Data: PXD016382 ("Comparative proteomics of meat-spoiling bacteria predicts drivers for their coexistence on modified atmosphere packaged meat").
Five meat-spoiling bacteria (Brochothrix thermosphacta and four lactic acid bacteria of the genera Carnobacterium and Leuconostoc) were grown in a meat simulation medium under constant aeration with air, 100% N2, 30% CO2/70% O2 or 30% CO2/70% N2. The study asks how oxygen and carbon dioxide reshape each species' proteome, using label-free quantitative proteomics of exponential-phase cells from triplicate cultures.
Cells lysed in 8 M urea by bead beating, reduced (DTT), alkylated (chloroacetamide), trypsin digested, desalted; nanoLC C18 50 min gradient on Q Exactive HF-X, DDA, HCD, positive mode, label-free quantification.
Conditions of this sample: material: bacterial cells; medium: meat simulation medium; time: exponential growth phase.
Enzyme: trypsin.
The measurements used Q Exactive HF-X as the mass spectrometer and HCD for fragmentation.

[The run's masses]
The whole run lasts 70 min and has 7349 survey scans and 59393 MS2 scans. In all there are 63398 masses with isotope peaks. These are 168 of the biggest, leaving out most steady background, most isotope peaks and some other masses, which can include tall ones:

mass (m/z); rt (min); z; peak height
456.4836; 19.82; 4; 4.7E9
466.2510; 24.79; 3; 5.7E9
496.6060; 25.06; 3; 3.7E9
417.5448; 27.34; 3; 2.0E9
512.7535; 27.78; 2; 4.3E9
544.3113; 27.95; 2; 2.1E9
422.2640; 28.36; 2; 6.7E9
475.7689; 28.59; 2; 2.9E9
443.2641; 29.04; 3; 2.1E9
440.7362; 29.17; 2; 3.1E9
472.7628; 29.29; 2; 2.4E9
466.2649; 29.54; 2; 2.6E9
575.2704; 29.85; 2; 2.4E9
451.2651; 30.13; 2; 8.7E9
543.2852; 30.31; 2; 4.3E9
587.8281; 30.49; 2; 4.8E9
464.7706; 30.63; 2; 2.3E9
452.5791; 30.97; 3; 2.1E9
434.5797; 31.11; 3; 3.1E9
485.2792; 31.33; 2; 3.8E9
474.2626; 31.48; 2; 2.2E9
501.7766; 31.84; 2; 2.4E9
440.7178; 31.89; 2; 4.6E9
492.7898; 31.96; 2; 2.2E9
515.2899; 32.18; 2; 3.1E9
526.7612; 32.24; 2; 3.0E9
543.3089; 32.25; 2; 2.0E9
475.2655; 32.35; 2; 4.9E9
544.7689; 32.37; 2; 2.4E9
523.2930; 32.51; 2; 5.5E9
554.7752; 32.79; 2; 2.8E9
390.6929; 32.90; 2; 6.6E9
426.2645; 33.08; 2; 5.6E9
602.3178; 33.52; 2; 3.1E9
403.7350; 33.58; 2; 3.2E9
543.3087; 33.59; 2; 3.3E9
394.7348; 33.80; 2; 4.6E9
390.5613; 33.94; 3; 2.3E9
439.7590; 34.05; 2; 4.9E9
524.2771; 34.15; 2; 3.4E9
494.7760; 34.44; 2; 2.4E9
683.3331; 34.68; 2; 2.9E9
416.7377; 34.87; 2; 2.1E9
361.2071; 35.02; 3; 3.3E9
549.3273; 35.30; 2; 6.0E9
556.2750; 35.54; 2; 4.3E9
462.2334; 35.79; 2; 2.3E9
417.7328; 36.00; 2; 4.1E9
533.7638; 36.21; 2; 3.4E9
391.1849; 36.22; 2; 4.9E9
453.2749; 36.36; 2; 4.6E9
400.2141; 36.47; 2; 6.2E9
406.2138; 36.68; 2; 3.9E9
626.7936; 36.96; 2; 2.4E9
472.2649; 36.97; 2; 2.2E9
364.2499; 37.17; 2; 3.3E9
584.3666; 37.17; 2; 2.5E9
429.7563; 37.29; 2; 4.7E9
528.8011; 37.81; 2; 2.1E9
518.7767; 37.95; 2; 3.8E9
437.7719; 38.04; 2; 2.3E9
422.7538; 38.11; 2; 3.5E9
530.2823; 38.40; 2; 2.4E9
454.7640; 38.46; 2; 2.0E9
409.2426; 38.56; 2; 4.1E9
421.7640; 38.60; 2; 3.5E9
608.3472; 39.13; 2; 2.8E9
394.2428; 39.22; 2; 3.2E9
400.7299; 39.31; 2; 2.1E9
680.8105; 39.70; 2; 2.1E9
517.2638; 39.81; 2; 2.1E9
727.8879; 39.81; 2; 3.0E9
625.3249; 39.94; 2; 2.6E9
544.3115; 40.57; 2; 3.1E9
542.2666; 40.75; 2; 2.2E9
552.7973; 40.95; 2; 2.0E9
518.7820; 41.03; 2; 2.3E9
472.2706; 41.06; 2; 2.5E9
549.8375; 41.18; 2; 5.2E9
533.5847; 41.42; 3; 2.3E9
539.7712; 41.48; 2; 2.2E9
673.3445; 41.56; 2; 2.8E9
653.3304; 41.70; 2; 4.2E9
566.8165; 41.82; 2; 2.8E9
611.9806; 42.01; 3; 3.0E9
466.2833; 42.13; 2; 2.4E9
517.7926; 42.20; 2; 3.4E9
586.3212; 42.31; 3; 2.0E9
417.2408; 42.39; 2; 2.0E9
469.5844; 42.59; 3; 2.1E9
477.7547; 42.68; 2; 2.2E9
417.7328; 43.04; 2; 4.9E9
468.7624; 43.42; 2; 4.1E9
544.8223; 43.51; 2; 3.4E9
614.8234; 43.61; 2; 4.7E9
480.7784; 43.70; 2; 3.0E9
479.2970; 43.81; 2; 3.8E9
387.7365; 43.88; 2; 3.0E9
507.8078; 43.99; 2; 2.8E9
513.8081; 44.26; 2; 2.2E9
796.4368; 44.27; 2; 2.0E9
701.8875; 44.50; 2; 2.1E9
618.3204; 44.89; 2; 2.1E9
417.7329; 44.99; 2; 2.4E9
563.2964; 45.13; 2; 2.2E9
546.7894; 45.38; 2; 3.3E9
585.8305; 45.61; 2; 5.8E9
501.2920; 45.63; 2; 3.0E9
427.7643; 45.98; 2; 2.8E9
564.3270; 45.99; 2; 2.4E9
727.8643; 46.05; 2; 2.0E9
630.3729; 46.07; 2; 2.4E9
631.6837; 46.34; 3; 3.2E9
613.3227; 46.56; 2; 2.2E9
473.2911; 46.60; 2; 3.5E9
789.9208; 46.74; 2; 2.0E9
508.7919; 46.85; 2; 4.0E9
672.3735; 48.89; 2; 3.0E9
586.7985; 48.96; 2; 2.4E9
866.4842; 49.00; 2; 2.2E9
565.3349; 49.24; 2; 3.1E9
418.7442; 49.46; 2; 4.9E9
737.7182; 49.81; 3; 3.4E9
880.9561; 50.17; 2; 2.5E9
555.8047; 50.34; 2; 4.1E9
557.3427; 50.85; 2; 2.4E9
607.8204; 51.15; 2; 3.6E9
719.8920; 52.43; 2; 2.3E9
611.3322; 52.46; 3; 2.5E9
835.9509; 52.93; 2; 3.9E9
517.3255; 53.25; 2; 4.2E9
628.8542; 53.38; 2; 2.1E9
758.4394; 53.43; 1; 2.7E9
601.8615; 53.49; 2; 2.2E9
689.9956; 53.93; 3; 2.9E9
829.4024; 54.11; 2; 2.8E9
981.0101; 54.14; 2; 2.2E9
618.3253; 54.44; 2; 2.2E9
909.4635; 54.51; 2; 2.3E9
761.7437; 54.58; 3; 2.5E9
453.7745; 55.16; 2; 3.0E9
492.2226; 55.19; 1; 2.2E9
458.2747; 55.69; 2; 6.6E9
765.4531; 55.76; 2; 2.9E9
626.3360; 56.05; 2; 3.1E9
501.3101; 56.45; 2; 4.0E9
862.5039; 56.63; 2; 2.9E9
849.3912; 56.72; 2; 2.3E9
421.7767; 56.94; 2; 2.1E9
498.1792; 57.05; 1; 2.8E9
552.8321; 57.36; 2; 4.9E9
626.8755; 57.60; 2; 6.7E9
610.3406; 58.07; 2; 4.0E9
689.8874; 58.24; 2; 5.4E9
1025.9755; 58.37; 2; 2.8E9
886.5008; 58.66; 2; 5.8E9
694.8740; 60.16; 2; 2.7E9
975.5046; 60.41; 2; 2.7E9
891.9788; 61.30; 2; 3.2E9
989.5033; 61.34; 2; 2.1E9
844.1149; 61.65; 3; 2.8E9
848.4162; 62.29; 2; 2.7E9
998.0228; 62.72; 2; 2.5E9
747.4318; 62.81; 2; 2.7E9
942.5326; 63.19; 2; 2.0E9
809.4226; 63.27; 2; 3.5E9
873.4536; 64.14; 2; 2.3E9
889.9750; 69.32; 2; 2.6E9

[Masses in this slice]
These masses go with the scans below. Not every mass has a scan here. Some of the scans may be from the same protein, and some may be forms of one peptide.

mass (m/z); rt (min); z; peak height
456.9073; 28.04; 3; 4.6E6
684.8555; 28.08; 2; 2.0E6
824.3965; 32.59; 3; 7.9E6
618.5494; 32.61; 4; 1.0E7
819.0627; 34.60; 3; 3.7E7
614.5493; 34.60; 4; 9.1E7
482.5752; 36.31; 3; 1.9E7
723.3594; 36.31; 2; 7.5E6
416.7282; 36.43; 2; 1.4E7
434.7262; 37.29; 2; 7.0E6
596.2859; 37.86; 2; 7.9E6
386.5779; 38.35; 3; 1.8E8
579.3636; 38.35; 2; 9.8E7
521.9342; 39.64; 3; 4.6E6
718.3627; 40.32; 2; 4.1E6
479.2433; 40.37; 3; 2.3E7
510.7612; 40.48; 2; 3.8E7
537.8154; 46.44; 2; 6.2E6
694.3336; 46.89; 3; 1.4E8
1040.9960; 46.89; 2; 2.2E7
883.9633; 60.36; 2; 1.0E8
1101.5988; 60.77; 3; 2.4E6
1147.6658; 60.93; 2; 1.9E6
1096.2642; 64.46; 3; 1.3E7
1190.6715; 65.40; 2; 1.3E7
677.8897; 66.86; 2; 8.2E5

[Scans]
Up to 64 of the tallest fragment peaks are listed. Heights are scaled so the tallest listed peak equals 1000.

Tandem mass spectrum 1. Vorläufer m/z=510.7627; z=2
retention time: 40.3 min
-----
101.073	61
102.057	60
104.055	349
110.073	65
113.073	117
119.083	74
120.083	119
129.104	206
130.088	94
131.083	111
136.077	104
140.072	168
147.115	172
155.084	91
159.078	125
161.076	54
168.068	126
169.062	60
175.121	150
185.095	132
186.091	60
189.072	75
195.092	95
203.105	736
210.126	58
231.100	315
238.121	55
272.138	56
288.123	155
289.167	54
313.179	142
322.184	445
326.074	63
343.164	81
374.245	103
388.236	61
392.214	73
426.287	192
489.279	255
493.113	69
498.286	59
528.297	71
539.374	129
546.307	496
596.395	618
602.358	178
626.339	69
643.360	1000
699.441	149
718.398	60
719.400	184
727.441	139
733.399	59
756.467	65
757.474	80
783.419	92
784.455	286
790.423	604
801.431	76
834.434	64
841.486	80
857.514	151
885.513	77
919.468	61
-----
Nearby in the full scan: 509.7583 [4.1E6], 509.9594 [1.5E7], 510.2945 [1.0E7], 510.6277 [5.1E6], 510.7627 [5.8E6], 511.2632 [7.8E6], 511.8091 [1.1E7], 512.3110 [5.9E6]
What it could be:
1. TEGMLDNIK (99%)
Source protein: DUF2785 domain-containing protein (C122C_1535, A0ABP2B9Y6)
Peak assignments: 102.057 -> E immonium, 104.055 -> M immonium, 129.104 -> y1-H2O+, 130.088 -> y1-NH3+, 147.115 -> y1+, 203.105 -> a2+, 231.100 -> b2+, 288.123 -> b3+, 343.164 -> int(LDN), 374.245 -> y3+, 602.358 -> y5+, 733.399 -> y6+, 790.423 -> y7+, 919.468 -> y8+
Likely interfering peptide: RVIGIGMGTPGTVNR, charge 3, m/z 509.96; its peaks: 175.121 -> y1+, 289.167 -> y2+, 388.236 -> y3+, 426.287 -> b4+, 539.374 -> b5+, 546.307 -> y5+, 596.395 -> b6+, 643.360 -> y6+, 727.441 -> b7+, 784.455 -> b8+, 801.431 -> y8+, 885.513 -> b9+

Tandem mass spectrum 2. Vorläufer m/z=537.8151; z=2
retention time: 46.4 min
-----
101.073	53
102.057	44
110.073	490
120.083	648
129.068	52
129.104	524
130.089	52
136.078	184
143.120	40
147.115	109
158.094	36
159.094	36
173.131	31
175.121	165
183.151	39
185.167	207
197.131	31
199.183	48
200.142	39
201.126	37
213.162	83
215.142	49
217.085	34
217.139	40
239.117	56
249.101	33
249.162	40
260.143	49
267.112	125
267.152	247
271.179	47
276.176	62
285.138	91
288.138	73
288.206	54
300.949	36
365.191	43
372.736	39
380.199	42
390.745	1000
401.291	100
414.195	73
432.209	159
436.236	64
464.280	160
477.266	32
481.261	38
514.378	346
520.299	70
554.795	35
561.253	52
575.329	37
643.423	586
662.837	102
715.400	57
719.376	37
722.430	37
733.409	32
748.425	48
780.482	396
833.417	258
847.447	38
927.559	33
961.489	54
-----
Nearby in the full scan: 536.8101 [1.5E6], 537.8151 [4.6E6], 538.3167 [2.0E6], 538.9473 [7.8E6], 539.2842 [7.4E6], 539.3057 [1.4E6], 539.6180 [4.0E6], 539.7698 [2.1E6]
What it could be:
1. FFHEIILR (99%)
Source protein: DUF2785 domain-containing protein (C122C_1535, A0ABP2B9Y6)
Peak assignments: 102.057 -> E immonium, 110.073 -> H immonium, 120.083 -> F immonium, 158.094 -> y1-NH3+, 175.121 -> y1+, 239.117 -> int(HE-CO), 249.101 -> int(HE-H2O), 267.112 -> int(HE), 267.152 -> a2+, 271.179 -> y2-NH3+, 285.138 -> int(FH), 288.206 -> y2+, 380.199 -> int(HEI), 390.745 -> y6++, 401.291 -> y3+, 414.195 -> b3-H2O+, 432.209 -> b3+, 464.280 -> y7++, 514.378 -> y4+, 561.253 -> b4+, 643.423 -> y5+, 780.482 -> y6+, 927.559 -> y7+

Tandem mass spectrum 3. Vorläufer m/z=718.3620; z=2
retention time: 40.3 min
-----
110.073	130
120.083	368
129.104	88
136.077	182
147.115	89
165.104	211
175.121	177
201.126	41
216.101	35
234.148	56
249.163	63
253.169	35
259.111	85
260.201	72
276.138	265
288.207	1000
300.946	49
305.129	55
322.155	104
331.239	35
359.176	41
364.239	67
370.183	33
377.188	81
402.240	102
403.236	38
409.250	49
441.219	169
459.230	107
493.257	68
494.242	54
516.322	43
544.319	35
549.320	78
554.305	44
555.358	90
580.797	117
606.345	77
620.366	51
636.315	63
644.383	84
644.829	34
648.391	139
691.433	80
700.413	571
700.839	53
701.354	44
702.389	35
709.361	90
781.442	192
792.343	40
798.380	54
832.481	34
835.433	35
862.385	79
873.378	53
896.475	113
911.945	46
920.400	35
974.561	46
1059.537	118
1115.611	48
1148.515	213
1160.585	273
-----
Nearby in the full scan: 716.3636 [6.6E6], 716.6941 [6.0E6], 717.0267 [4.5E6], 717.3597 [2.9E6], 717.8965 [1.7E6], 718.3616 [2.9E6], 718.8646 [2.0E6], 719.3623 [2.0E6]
What it could be:
1. FQTYDHQLDIR (99%)
Source protein: DUF2785 domain-containing protein (C122C_1535, A0ABP2B9Y6)
Peak assignments: 110.073 -> H immonium, 120.083 -> F immonium, 136.077 -> Y immonium, 175.121 -> y1+, 259.111 -> b2-NH3+, 276.138 -> b2+, 288.207 -> y2+, 359.176 -> b3-H2O+, 377.188 -> b3+, 403.236 -> y3+, 494.242 -> int(DHQL), 516.322 -> y4+, 580.797 -> y9++, 636.315 -> y10-NH3++, 644.383 -> y5+, 644.829 -> y10++, 709.361 -> p-H2O++, 781.442 -> y6+, 792.343 -> b6+, 896.475 -> y7+, 920.400 -> b7+, 1059.537 -> y8+, 1148.515 -> b9+, 1160.585 -> y9+

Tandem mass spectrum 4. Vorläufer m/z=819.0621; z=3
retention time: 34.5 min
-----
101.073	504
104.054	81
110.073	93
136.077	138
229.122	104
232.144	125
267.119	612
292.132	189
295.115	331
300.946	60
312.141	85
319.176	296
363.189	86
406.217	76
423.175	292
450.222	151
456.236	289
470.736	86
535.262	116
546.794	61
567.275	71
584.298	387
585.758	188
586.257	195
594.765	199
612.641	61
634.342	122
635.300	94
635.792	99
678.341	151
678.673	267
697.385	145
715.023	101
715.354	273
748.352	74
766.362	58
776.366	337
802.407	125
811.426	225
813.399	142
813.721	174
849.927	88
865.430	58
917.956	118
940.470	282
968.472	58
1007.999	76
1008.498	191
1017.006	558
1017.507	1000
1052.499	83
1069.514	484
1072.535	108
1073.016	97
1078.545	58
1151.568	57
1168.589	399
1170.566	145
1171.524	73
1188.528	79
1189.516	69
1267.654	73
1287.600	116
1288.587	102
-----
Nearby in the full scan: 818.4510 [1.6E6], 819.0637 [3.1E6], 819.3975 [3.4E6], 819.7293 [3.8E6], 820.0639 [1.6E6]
What it could be:
1. MYQPTHNTNTVVEENIQHSGR (99%)
Source protein: FIG009688: Thioredoxin (C122C_1497, A0A9Q3SU14)
Peak assignments: 101.073 -> Q immonium, 104.054 -> M immonium, 110.073 -> H immonium, 136.077 -> Y immonium, 229.122 -> int(VE), 232.144 -> y2+, 267.119 -> a2+, 292.132 -> int(YQ), 295.115 -> b2+, 319.176 -> y3+, 406.217 -> y7++, 423.175 -> b3+, 456.236 -> y4+, 470.736 -> y8++, 535.262 -> y9++, 567.275 -> y5-NH3+, 584.298 -> y5+, 585.758 -> b10-H2O++, 586.257 -> b10-NH3++, 594.765 -> b10++, 635.300 -> b11-H2O++, 635.792 -> b11-NH3++, 678.341 -> y18+++, 678.673 -> y18+++ iso1, 697.385 -> y6+, 811.426 -> y7+, 917.956 -> y16++, 940.470 -> y8+, 968.472 -> y17++, 1007.999 -> y18-H2O++, 1008.498 -> y18-NH3++, 1017.006 -> y18++, 1017.507 -> y18++ iso1, 1052.499 -> y9-NH3+, 1069.514 -> y9+, 1151.568 -> y10-NH3+, 1168.589 -> y10+, 1188.528 -> b10+, 1267.654 -> y11+, 1287.600 -> b11+

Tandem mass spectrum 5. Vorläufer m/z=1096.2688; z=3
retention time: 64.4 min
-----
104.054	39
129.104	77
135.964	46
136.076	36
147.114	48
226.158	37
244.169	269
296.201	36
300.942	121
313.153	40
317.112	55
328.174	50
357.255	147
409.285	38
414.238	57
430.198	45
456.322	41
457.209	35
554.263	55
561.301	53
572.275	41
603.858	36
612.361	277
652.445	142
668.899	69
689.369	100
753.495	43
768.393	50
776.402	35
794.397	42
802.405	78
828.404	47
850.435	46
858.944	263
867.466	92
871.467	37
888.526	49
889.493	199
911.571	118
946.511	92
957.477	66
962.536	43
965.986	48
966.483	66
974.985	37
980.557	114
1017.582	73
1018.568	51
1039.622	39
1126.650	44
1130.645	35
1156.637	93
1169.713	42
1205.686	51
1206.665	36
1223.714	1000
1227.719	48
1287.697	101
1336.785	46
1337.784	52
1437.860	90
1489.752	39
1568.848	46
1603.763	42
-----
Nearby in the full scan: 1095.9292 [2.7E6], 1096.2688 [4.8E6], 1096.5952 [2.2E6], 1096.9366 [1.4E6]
What it could be:
1. KGDIFQSLGPLMSDNLMTLPSQGTTPVVLPK picked at isotope +2 (99%)
Source protein: DUF2785 domain-containing protein (C122C_1535, A0ABP2B9Y6)
Peak assignments: 104.054 -> M immonium, 129.104 -> y1-H2O+, 147.114 -> y1+, 226.158 -> y2-H2O+, 244.169 -> y2+, 296.201 -> int(PVV), 313.153 -> int(PSQ), 317.112 -> int(SDN), 357.255 -> y3+, 409.285 -> int(PVVL), 414.238 -> b4+, 430.198 -> int(SDNL), 456.322 -> y4+, 561.301 -> b5+, 572.275 -> int(PSQGTT), 603.858 -> y12-NH3++, 612.361 -> y12++, 652.445 -> y6+, 668.899 -> y13++, 689.369 -> b6+, 753.495 -> y7+, 776.402 -> b7+, 802.405 -> b15++, 850.435 -> b16-NH3++, 858.944 -> b16++, 871.467 -> b8-H2O+, 889.493 -> b8+, 911.571 -> y9+, 946.511 -> b9+, 965.986 -> b18-H2O++, 966.483 -> b18-NH3++, 974.985 -> b18++, 1039.622 -> y10+, 1126.650 -> y11+, 1156.637 -> b11+, 1205.686 -> y12-H2O+, 1206.665 -> y12-NH3+, 1223.714 -> y12+, 1287.697 -> b12+, 1336.785 -> y13+, 1337.784 -> y13+ iso1, 1437.860 -> y14+, 1489.752 -> b14+, 1603.763 -> b15+

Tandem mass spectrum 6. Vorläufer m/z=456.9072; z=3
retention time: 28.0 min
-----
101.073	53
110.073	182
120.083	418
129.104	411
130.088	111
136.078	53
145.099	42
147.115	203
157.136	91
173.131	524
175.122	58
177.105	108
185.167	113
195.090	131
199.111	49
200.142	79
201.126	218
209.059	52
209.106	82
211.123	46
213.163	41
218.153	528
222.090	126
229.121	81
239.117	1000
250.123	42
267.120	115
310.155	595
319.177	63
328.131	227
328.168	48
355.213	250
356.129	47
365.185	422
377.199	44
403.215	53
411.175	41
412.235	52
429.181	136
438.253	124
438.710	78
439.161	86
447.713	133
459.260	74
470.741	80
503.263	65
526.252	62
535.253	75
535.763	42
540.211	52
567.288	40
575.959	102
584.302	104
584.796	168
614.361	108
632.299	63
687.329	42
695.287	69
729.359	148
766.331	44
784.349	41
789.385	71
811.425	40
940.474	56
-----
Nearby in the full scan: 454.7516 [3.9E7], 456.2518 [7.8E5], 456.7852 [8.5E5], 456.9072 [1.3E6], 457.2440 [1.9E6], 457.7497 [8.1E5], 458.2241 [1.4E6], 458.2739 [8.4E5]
Compared with scan 4, this peptide measures about 1086.46 Da lighter. The peaks in common include scan 4's y3+, y5+, y7+, y8+, y8++ and y9++.
What it could be:
1. TVVEENIQHSGR (85%)
Source protein: FIG009688: Thioredoxin (C122C_1497, A0A9Q3SU14)
Peak assignments: 101.073 -> Q immonium, 110.073 -> H immonium, 173.131 -> a2+, 175.122 -> y1+, 201.126 -> b2+, 319.177 -> y3+, 470.741 -> y8++, 526.252 -> y9-H2O++, 535.253 -> y9++, 584.302 -> y5+, 584.796 -> y10++, 811.425 -> y7+, 940.474 -> y8+

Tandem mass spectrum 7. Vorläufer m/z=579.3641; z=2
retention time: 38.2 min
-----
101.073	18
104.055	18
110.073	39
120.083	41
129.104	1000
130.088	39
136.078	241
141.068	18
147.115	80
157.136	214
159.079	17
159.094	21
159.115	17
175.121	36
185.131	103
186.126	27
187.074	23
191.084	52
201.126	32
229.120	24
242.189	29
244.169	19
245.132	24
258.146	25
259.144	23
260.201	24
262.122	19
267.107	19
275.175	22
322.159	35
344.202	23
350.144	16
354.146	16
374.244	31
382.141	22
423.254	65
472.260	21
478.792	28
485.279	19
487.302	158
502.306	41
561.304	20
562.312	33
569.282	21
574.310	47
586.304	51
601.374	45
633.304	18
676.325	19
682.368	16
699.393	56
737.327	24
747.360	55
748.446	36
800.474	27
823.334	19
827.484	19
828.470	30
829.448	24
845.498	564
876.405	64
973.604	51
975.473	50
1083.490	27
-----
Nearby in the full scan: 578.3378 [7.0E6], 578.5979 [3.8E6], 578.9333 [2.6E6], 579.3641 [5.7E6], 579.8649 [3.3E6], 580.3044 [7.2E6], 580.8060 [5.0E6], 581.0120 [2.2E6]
What it could be:
1. AIKPFVQNIK (99%)
Source protein: FIG009688: Thioredoxin (C122C_1497, A0A9Q3SU14)
Peak assignments: 101.073 -> Q immonium, 120.083 -> F immonium, 129.104 -> y1-H2O+, 130.088 -> y1-NH3+, 147.115 -> y1+, 157.136 -> a2+, 185.131 -> b2+, 242.189 -> y2-H2O+, 260.201 -> y2+, 344.202 -> int(PFV), 374.244 -> y3+, 423.254 -> y7++, 472.260 -> int(PFVQ), 478.792 -> y8-NH3++, 485.279 -> y4-NH3+, 487.302 -> y8++, 502.306 -> y4+, 586.304 -> int(PFVQN), 601.374 -> y5+, 699.393 -> int(PFVQNI), 748.446 -> y6+, 828.470 -> y7-NH3+, 845.498 -> y7+, 973.604 -> y8+
Likely interfering peptide: ALVEADGDLEK, charge 2, m/z 580.30; its peaks: 676.325 -> y6+, 747.360 -> y7+, 876.405 -> y8+, 975.473 -> y9+

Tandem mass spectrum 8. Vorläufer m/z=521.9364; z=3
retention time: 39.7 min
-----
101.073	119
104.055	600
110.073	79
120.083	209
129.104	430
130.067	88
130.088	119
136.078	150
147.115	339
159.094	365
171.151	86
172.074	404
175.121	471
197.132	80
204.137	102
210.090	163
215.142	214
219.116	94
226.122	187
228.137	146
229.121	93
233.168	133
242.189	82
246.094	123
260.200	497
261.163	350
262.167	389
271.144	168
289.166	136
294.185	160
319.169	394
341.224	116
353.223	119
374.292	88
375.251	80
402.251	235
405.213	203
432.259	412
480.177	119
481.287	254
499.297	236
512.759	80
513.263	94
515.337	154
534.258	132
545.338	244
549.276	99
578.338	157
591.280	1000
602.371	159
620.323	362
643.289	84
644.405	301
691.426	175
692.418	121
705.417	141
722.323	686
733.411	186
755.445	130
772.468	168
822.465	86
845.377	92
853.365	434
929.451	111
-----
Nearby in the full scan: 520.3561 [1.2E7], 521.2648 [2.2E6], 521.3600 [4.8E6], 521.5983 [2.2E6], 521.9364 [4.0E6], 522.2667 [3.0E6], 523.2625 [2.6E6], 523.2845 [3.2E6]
What it could be:
1. ELKQPLMMGETER picked at isotope +2 (99%)
Source protein: DUF2785 domain-containing protein (C122C_1535, A0ABP2B9Y6)
Peak assignments: 101.073 -> Q immonium, 104.055 -> M immonium, 175.121 -> y1+, 215.142 -> a2+, 353.223 -> b3-H2O+, 405.213 -> y3+, 481.287 -> b4-H2O+, 499.297 -> b4+, 534.258 -> y4+, 578.338 -> b5-H2O+, 591.280 -> y5+, 691.426 -> b6-H2O+, 722.323 -> y6+, 822.465 -> b7-H2O+, 853.365 -> y7+

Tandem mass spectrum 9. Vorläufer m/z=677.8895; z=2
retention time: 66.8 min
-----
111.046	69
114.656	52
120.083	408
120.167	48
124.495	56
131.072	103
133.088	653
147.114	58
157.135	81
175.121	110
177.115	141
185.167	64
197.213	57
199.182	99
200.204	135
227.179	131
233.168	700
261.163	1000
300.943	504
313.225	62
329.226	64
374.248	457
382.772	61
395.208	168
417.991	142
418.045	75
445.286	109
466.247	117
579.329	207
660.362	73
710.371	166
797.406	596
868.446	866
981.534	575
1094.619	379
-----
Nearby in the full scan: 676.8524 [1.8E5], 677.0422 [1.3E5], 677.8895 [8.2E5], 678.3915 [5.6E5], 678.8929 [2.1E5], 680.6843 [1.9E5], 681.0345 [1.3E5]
What it could be:
1. LFLLASMLAGYR (99%)
Source protein: DUF2785 domain-containing protein (C122C_1535, A0ABP2B9Y6)
Peak assignments: 120.083 -> F immonium, 175.121 -> y1+, 199.182 -> int(LL-CO), 227.179 -> int(LL), 233.168 -> a2+, 261.163 -> b2+, 374.248 -> b3+, 395.208 -> y3+, 445.286 -> int(FLLA), 466.247 -> y4+, 579.329 -> y5+, 710.371 -> y6+, 797.406 -> y7+, 868.446 -> y8+, 981.534 -> y9+, 1094.619 -> y10+

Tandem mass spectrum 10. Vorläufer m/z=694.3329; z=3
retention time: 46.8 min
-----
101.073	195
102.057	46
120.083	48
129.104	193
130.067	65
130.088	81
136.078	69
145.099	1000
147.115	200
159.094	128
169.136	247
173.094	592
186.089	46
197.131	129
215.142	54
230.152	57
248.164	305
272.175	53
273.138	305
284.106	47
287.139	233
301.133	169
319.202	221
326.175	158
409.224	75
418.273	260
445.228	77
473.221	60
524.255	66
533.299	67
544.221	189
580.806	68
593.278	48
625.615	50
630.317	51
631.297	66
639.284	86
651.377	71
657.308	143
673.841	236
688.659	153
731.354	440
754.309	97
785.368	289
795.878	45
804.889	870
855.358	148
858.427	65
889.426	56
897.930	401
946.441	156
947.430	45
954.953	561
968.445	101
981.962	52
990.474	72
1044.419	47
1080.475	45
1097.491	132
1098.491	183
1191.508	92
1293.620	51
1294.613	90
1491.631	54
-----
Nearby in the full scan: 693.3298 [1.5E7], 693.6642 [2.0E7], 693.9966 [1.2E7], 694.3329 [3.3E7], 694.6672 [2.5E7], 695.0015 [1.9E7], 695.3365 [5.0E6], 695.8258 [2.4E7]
What it could be:
1. TANWFDADRDENLDVATK (99%)
Source protein: FIG009688: Thioredoxin (C122C_1497, A0A9Q3SU14)
Peak assignments: 102.057 -> E immonium, 120.083 -> F immonium, 129.104 -> y1-H2O+, 130.088 -> y1-NH3+, 145.099 -> a2+, 147.115 -> y1+, 159.094 -> W immonium, 173.094 -> b2+, 186.089 -> int(AN), 230.152 -> y2-H2O+, 248.164 -> y2+, 287.139 -> b3+, 319.202 -> y3+, 418.273 -> y4+, 445.228 -> a4+, 473.221 -> b4+, 533.299 -> y5+, 580.806 -> y10++, 673.841 -> y12++, 688.659 -> p-NH3+++, 731.354 -> y13++, 795.878 -> y14-H2O++, 804.889 -> y14++, 897.930 -> y15++, 946.441 -> y16-NH3++, 954.953 -> y16++, 981.962 -> y17-NH3++, 990.474 -> y17++
Likely interfering peptide: HYNEIQPVELTDDDFSR, charge 3, m/z 693.33; its peaks: 301.133 -> b2+, 409.224 -> y3+, 524.255 -> y4+, 544.221 -> b4+, 639.284 -> y5+, 657.308 -> b5+, 754.309 -> y6+, 785.368 -> b6+, 855.358 -> y7+, 968.445 -> y8+, 1097.491 -> y9+, 1293.620 -> y11+

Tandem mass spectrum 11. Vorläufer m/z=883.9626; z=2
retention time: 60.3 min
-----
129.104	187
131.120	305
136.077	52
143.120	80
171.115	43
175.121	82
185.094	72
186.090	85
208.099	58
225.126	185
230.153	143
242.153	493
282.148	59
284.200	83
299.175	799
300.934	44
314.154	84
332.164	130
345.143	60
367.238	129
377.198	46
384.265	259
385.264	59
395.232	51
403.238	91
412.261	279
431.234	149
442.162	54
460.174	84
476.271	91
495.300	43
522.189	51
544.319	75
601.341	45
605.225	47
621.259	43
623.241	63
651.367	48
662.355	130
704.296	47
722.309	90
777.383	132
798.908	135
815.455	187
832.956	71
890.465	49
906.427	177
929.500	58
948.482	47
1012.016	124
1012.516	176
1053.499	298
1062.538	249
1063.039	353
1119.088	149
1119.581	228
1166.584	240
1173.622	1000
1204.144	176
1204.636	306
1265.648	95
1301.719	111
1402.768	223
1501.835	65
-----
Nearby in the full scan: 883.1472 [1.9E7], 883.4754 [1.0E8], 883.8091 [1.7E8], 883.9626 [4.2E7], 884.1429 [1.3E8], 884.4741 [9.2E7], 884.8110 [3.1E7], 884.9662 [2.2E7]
What it could be:
1. GIPSFVLFEN[Deamidated]GTEISR (99%)
Source protein: FIG009688: Thioredoxin (C122C_1497, A0A9Q3SU14)
Peak assignments: 143.120 -> a2+, 171.115 -> b2+, 175.121 -> y1+, 601.341 -> b6+, 662.355 -> y6+, 777.383 -> y7+, 798.908 -> y14++, 906.427 -> y8+, 1053.499 -> y9+, 1166.584 -> y10+, 1265.648 -> y11+

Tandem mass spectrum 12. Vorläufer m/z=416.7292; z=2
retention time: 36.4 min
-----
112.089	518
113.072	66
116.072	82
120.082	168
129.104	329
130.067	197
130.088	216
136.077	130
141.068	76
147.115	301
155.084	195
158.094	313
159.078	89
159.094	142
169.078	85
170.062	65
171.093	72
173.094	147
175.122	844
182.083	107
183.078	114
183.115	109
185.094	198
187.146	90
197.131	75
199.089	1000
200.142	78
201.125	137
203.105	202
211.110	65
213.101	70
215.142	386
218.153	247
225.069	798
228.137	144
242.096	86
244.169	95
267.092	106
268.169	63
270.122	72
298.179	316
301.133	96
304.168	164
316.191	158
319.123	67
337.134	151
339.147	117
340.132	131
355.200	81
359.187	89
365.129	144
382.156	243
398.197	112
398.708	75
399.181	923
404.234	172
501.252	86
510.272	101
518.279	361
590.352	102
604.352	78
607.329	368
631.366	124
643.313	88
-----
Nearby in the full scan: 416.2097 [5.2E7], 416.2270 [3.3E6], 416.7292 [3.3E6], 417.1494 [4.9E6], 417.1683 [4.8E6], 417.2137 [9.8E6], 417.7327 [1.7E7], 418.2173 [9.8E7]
What it could be:
1. EAINWAK picked at isotope +1 (99%)
Source protein: Uncharacterized protein (C122C_1205, A0A9Q3SVF2)
Peak assignments: 129.104 -> y1-H2O+, 130.088 -> y1-NH3+, 147.115 -> y1+, 159.094 -> W immonium, 173.094 -> a2+, 183.078 -> b2-H2O+, 200.142 -> y2-H2O+, 201.125 -> y2-NH3+, 218.153 -> y2+, 404.234 -> y3+, 501.252 -> y4-NH3+, 518.279 -> y4+, 631.366 -> y5+

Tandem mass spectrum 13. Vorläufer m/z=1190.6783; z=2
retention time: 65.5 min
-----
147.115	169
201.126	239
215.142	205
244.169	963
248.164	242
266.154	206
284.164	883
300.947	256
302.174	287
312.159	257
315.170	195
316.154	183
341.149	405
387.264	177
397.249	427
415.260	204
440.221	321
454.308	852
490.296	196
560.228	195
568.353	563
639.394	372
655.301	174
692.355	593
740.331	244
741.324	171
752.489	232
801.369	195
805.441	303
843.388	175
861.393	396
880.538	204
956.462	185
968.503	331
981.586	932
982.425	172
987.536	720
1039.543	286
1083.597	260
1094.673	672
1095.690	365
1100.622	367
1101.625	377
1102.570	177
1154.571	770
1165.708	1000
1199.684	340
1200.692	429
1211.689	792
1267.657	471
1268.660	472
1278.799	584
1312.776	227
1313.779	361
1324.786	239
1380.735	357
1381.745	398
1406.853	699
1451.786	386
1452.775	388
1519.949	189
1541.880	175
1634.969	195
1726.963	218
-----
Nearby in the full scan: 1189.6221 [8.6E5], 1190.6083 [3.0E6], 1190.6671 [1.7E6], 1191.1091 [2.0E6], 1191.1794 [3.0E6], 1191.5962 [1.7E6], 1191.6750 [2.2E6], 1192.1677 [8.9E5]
What it could be:
1. VTTISDEDIQLAITQLANPLPK (90%)
Source protein: DUF2785 domain-containing protein (C122C_1535, A0ABP2B9Y6)
Peak assignments: 147.115 -> y1+, 201.126 -> b2+, 215.142 -> int(TI), 244.169 -> y2+, 284.164 -> b3-H2O+, 302.174 -> b3+, 316.154 -> int(ISD), 387.264 -> a4+, 397.249 -> b4-H2O+, 415.260 -> b4+, 454.308 -> y4+, 568.353 -> y5+, 639.394 -> y6+, 843.388 -> b8-H2O+, 861.393 -> b8+, 880.538 -> y8+, 956.462 -> b9-H2O+, 981.586 -> y9+, 1094.673 -> y10+, 1165.708 -> y11+, 1268.660 -> b12-H2O+, 1278.799 -> y12+, 1381.745 -> b13-H2O+, 1406.853 -> y13+, 1519.949 -> y14+, 1634.969 -> y15+
Likely interfering peptide: ELSLNDQQALIDAYISDLETK, charge 2, m/z 1190.12; its peaks: 248.164 -> y2+, 490.296 -> y4+, 692.355 -> y6+, 805.441 -> y7+, 968.503 -> y8+, 1039.543 -> y9+, 1154.571 -> y10+, 1267.657 -> y11+, 1380.735 -> y12+, 1451.786 -> y13+

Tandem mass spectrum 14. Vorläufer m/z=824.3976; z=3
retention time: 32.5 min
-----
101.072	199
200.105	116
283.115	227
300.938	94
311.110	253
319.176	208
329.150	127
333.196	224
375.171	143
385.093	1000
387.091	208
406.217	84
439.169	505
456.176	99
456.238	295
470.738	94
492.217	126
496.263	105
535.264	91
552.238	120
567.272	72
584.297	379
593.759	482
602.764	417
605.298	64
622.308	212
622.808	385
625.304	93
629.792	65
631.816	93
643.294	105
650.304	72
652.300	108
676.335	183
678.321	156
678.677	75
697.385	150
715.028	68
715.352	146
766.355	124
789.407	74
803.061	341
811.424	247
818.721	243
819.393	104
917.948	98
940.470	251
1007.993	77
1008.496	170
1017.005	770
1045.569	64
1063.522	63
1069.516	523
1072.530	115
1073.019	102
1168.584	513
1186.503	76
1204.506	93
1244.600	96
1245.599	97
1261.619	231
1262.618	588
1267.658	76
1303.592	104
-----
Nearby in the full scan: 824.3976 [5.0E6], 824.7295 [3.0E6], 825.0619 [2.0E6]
Compared with scan 4, this peptide measures about 16.01 Da heavier. Recurring here: scan 4's y8+, y8++, y9+, y9++, y10+, y11+, y16++ and y18++. Shifted by that mass, divided by the ion's charge: that scan's b10++ to 602.764, b11+ to 1303.592.
What it could be:
1. M[Oxidation]YQPTHNTNTVVEENIQHSGR (99%)
Source protein: FIG009688: Thioredoxin (C122C_1497, A0A9Q3SU14)
Peak assignments: 101.072 -> Q immonium, 283.115 -> a2+, 311.110 -> b2+, 319.176 -> y3+, 375.171 -> b3-CH4SO+, 406.217 -> y7++, 439.169 -> b3+, 456.238 -> y4+, 470.738 -> y8++, 535.264 -> y9++, 552.238 -> b9++, 567.272 -> y5-NH3+, 584.297 -> y5+, 593.759 -> b10-H2O++, 602.764 -> b10++, 643.294 -> b11-H2O++, 652.300 -> b11++, 676.335 -> y12-NH3++, 697.385 -> y6+, 766.355 -> b13++, 803.061 -> p-CH4SO+++, 811.424 -> y7+, 818.721 -> p-NH3+++, 917.948 -> y16++, 940.470 -> y8+, 1007.993 -> y18-H2O++, 1008.496 -> y18-NH3++, 1017.005 -> y18++, 1069.516 -> y9+, 1072.530 -> y19-NH3++, 1168.584 -> y10+, 1186.503 -> b10-H2O+, 1267.658 -> y11+, 1303.592 -> b11+

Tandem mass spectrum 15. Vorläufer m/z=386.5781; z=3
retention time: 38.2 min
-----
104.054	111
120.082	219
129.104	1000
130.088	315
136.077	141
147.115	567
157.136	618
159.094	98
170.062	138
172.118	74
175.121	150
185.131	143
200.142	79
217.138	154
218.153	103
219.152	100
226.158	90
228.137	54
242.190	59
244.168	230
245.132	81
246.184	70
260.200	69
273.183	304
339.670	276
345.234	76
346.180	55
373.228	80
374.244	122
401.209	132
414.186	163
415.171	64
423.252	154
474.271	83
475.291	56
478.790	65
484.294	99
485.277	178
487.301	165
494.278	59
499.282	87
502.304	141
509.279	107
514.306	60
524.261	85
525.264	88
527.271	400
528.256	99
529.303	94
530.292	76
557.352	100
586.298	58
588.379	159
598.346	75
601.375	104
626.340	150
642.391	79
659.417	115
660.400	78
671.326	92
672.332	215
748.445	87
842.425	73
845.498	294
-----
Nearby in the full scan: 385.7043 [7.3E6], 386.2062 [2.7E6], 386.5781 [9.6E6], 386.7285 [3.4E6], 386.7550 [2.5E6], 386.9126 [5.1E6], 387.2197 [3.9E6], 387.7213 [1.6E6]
Same neutral mass as scan 7, in a different charge state and at about the same time. Recurring here: that scan's y2+, y3+, y4+, y5+, y6+, y7+, y7++ and y8++.
What it could be:
1. AIKPFVQNIK (99%)
Source protein: FIG009688: Thioredoxin (C122C_1497, A0A9Q3SU14)
Peak assignments: 120.082 -> F immonium, 129.104 -> y1-H2O+, 130.088 -> y1-NH3+, 147.115 -> y1+, 157.136 -> a2+, 185.131 -> b2+, 242.190 -> y2-H2O+, 260.200 -> y2+, 373.228 -> int(KPF), 374.244 -> y3+, 423.252 -> y7++, 478.790 -> y8-NH3++, 484.294 -> y4-H2O+, 485.277 -> y4-NH3+, 487.301 -> y8++, 502.304 -> y4+, 557.352 -> b5+, 601.375 -> y5+, 748.445 -> y6+, 845.498 -> y7+

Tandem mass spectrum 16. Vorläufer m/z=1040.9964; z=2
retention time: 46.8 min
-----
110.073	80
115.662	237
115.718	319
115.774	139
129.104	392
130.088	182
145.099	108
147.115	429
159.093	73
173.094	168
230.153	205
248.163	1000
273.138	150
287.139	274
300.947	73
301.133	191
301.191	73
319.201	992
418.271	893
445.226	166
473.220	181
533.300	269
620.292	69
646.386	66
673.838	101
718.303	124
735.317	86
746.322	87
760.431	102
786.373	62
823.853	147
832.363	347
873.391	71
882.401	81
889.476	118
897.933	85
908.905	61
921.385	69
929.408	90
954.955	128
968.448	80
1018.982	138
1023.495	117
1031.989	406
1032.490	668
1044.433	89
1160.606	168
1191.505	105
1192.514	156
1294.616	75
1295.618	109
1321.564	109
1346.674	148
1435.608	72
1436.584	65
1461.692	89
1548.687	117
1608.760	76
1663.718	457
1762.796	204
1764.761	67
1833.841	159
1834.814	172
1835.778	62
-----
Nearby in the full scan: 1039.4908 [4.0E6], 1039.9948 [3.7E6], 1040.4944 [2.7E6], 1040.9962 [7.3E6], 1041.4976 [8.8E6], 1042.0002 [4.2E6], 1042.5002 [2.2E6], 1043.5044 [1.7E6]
The same neutral mass as scan 10, at another charge and at about the same time. The peaks in common include that scan's y1+, y2+, y3+, y4+, y5+, y12++, y15++ and y16++.
What it could be:
1. TANWFDADRDENLDVATK (99%)
Source protein: FIG009688: Thioredoxin (C122C_1497, A0A9Q3SU14)
Peak assignments: 129.104 -> y1-H2O+, 130.088 -> y1-NH3+, 145.099 -> a2+, 147.115 -> y1+, 159.093 -> W immonium, 173.094 -> b2+, 230.153 -> y2-H2O+, 248.163 -> y2+, 273.138 -> int(NW-CO), 287.139 -> b3+, 301.133 -> int(NW), 301.191 -> y3-H2O+, 319.201 -> y3+, 418.271 -> y4+, 445.226 -> a4+, 473.220 -> b4+, 533.300 -> y5+, 620.292 -> b5+, 646.386 -> y6+, 673.838 -> y12++, 718.303 -> b12++, 735.317 -> b6+, 760.431 -> y7+, 823.853 -> b14-NH3++, 832.363 -> b14++, 873.391 -> b15-NH3++, 889.476 -> y8+, 897.933 -> y15++, 908.905 -> b16-NH3++, 921.385 -> b8+, 954.955 -> y16++, 1031.989 -> p-H2O++, 1032.490 -> p-NH3++, 1160.606 -> y10+, 1192.514 -> b10+, 1321.564 -> b11+, 1346.674 -> y12+, 1435.608 -> b12+, 1461.692 -> y13+, 1548.687 -> b13+, 1608.760 -> y14+, 1663.718 -> b14+, 1762.796 -> b15+, 1833.841 -> b16+

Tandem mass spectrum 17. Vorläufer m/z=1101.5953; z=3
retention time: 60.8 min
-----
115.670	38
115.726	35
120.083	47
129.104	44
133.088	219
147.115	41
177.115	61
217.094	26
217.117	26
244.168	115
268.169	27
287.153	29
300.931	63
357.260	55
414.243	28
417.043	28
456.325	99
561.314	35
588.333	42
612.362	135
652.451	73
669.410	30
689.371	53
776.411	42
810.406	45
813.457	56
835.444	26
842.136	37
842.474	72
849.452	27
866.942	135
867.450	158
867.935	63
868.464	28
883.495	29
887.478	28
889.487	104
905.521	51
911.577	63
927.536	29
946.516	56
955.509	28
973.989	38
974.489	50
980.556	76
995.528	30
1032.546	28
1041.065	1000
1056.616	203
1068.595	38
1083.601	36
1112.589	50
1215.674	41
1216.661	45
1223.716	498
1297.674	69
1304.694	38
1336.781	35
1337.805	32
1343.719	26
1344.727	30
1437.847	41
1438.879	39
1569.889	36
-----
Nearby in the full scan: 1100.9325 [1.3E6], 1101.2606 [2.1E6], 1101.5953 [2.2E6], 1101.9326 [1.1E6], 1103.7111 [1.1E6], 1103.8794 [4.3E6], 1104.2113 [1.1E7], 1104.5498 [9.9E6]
What it could be:
1. KGDIFQSLGPLM[Oxidation]SDNLMTLPSQGTTPVVLPK picked at isotope +2 (85%)
Source protein: DUF2785 domain-containing protein (C122C_1535, A0ABP2B9Y6)
Peak assignments: 120.083 -> F immonium, 129.104 -> y1-H2O+, 147.115 -> y1+, 244.168 -> y2+, 268.169 -> int(LGP), 357.260 -> y3+, 414.243 -> b4+, 456.325 -> y4+, 561.314 -> b5+, 612.362 -> y12++, 652.451 -> y6+, 689.371 -> b6+, 776.411 -> b7+, 810.406 -> b15++, 866.942 -> b16++, 867.450 -> b16++ iso1, 889.487 -> b8+, 911.577 -> y9+, 946.516 -> b9+, 973.989 -> b18-H2O++, 974.489 -> b18-NH3++, 1223.716 -> y12+, 1336.781 -> y13+, 1437.847 -> y14+

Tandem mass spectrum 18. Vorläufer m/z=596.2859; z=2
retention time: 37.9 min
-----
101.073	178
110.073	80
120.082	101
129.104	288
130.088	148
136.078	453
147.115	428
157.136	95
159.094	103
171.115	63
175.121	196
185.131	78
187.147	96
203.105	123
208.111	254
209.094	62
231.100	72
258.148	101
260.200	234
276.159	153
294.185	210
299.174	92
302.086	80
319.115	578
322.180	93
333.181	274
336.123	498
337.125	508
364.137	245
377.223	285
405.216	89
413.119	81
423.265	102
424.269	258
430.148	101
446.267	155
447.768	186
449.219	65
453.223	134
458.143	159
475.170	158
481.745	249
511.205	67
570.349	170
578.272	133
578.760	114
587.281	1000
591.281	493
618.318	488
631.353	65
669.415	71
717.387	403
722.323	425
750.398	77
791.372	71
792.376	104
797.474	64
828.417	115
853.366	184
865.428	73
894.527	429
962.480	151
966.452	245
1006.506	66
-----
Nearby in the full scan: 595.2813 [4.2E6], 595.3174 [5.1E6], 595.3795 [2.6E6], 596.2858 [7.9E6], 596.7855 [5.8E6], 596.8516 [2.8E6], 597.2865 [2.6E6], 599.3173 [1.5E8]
What it could be:
1. QPLMMGETER (99%)
Source protein: DUF2785 domain-containing protein (C122C_1535, A0ABP2B9Y6)
Peak assignments: 101.073 -> a1+, 175.121 -> y1+, 208.111 -> b2-H2O+, 209.094 -> b2-NH3+, 322.180 -> b3-NH3+, 405.216 -> y3+, 453.223 -> b4-NH3+, 587.281 -> p-H2O++, 591.281 -> y5+, 722.323 -> y6+, 853.366 -> y7+, 966.452 -> y8+

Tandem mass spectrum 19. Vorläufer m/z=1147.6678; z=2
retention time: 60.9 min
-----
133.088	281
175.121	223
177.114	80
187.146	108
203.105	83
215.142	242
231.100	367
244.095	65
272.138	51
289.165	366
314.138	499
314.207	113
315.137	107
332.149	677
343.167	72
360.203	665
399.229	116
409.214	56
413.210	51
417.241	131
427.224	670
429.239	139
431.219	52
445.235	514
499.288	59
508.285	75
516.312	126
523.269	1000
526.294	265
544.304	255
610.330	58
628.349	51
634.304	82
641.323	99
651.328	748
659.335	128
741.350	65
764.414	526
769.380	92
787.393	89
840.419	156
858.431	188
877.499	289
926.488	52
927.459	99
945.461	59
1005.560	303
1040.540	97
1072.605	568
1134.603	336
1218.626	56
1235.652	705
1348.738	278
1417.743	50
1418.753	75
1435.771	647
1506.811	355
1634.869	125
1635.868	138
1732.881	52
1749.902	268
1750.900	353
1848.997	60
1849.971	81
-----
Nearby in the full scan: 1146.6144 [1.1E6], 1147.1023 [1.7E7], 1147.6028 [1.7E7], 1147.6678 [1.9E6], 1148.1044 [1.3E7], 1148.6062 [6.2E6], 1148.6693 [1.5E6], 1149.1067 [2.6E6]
What it could be: no reliable match

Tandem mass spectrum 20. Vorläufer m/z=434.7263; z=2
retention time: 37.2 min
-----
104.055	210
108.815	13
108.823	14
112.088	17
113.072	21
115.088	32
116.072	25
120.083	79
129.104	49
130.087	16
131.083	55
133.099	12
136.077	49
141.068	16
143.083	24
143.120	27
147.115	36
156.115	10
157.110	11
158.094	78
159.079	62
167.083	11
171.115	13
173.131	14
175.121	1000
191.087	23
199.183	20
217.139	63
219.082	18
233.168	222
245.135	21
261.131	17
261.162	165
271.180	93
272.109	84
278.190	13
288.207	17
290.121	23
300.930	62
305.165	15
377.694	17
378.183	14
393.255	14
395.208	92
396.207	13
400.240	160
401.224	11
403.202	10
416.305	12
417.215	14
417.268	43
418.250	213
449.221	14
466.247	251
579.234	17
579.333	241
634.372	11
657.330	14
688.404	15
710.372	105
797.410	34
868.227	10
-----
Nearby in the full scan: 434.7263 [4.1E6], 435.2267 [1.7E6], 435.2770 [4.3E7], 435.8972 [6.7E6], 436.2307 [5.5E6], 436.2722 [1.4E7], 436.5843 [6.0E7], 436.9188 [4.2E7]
Compared with scan 9, this peptide measures about 486.33 Da lighter. Recurring here: that scan's y1+, y3+, y4+, y5+, y6+ and y7+.
What it could be:
1. ASMLAGYR (99%)
Source protein: DUF2785 domain-containing protein (C122C_1535, A0ABP2B9Y6)
Peak assignments: 104.055 -> M immonium, 112.088 -> R-NH3 immonium, 131.083 -> a2+, 136.077 -> Y immonium, 141.068 -> b2-H2O+, 157.110 -> y1-H2O+, 158.094 -> y1-NH3+, 159.079 -> b2+, 175.121 -> y1+, 191.087 -> int(SM-CO), 217.139 -> int(ML-CO), 219.082 -> int(SM), 245.135 -> int(ML), 272.109 -> b3-H2O+, 290.121 -> b3+, 378.183 -> y3-NH3+, 395.208 -> y3+, 403.202 -> b4+, 449.221 -> y4-NH3+, 466.247 -> y4+, 579.333 -> y5+, 710.372 -> y6+, 797.410 -> y7+

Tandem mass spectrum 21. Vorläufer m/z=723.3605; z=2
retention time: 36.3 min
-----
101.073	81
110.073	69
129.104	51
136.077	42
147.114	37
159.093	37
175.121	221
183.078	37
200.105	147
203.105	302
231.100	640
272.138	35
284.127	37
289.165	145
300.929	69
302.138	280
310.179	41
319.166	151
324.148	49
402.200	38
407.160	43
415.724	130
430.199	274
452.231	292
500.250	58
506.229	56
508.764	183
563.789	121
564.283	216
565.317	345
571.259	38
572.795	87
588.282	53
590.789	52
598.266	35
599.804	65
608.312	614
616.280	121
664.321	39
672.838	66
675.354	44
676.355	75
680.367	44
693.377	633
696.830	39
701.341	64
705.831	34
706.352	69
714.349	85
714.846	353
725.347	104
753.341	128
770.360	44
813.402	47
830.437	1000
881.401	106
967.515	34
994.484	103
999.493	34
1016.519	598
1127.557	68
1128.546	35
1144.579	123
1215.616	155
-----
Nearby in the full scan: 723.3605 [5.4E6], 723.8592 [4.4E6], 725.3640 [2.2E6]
What it could be:
1. TEAQWHQLYNR (99%)
Source protein: DUF2785 domain-containing protein (C122C_1535, A0ABP2B9Y6)
Peak assignments: 101.073 -> Q immonium, 110.073 -> H immonium, 136.077 -> Y immonium, 159.093 -> W immonium, 175.121 -> y1+, 200.105 -> int(AQ), 203.105 -> a2+, 231.100 -> b2+, 272.138 -> y2-NH3+, 284.127 -> b3-H2O+, 289.165 -> y2+, 302.138 -> b3+, 324.148 -> int(WH), 402.200 -> a4+, 415.724 -> y6++, 430.199 -> b4+, 452.231 -> y3+, 500.250 -> y7-NH3++, 508.764 -> y7++, 564.283 -> y8-NH3++, 565.317 -> y4+, 572.795 -> y8++, 588.282 -> a5+, 598.266 -> b5-H2O+, 599.804 -> y9-NH3++, 608.312 -> y9++, 616.280 -> b5+, 664.321 -> y10-NH3++, 672.838 -> y10++, 676.355 -> y5-NH3+, 693.377 -> y5+, 714.349 -> p-H2O++, 714.846 -> p-NH3++, 725.347 -> a6+, 753.341 -> b6+, 830.437 -> y6+, 881.401 -> b7+, 994.484 -> b8+, 999.493 -> y7-NH3+, 1016.519 -> y7+, 1127.557 -> y8-NH3+, 1144.579 -> y8+, 1215.616 -> y9+

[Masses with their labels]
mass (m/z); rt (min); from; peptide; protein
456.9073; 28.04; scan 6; TVVEENIQHSGR; FIG009688: Thioredoxin (A0A9Q3SU14)
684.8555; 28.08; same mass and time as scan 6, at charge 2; TVVEENIQHSGR; FIG009688: Thioredoxin (A0A9Q3SU14)
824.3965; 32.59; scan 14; M[Oxidation]YQPTHNTNTVVEENIQHSGR; FIG009688: Thioredoxin (A0A9Q3SU14)
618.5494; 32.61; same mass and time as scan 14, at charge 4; M[Oxidation]YQPTHNTNTVVEENIQHSGR; FIG009688: Thioredoxin (A0A9Q3SU14)
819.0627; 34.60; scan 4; MYQPTHNTNTVVEENIQHSGR; FIG009688: Thioredoxin (A0A9Q3SU14)
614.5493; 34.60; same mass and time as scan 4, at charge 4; MYQPTHNTNTVVEENIQHSGR; FIG009688: Thioredoxin (A0A9Q3SU14)
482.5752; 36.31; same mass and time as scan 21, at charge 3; TEAQWHQLYNR; DUF2785 domain-containing protein (A0ABP2B9Y6)
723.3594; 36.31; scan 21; TEAQWHQLYNR; DUF2785 domain-containing protein (A0ABP2B9Y6)
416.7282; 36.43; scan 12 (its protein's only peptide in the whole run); EAINWAK picked at isotope +1; Uncharacterized protein (A0A9Q3SVF2) (rests on one peptide)
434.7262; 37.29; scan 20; ASMLAGYR; DUF2785 domain-containing protein (A0ABP2B9Y6)
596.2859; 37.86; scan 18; QPLMMGETER; DUF2785 domain-containing protein (A0ABP2B9Y6)
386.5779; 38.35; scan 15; AIKPFVQNIK; FIG009688: Thioredoxin (A0A9Q3SU14)
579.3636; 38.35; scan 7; AIKPFVQNIK; FIG009688: Thioredoxin (A0A9Q3SU14)
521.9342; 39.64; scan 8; ELKQPLMMGETER picked at isotope +2; DUF2785 domain-containing protein (A0ABP2B9Y6)
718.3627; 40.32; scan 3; FQTYDHQLDIR; DUF2785 domain-containing protein (A0ABP2B9Y6)
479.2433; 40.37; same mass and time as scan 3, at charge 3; FQTYDHQLDIR; DUF2785 domain-containing protein (A0ABP2B9Y6)
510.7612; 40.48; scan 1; TEGMLDNIK; DUF2785 domain-containing protein (A0ABP2B9Y6)
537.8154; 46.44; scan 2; FFHEIILR; DUF2785 domain-containing protein (A0ABP2B9Y6)
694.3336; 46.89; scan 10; TANWFDADRDENLDVATK; FIG009688: Thioredoxin (A0A9Q3SU14)
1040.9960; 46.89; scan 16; TANWFDADRDENLDVATK; FIG009688: Thioredoxin (A0A9Q3SU14)
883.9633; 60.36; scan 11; GIPSFVLFEN[Deamidated]GTEISR; FIG009688: Thioredoxin (A0A9Q3SU14)
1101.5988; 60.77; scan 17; KGDIFQSLGPLM[Oxidation]SDNLMTLPSQGTTPVVLPK picked at isotope +2; DUF2785 domain-containing protein (A0ABP2B9Y6)
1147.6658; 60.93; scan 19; unknown; -
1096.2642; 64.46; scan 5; KGDIFQSLGPLMSDNLMTLPSQGTTPVVLPK picked at isotope +2; DUF2785 domain-containing protein (A0ABP2B9Y6)
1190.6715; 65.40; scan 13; VTTISDEDIQLAITQLANPLPK; DUF2785 domain-containing protein (A0ABP2B9Y6)
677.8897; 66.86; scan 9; LFLLASMLAGYR; DUF2785 domain-containing protein (A0ABP2B9Y6)

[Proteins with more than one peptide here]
- Scans 1, 2, 3, 5, 8, 9, 13, 17, 18, 20 and 21: 10 peptides of DUF2785 domain-containing protein (C122C_1535, A0ABP2B9Y6). These scans cover residues 20-50, 59-100, 230-254, 292-302 and 305-312 of its 333 residues.
- Scans 4, 6, 7, 10, 11, 14, 15 and 16: 5 peptides of FIG009688: Thioredoxin (C122C_1497, A0A9Q3SU14). These scans cover residues 1-21, 36-45, 51-68 and 73-88 of its 108 residues.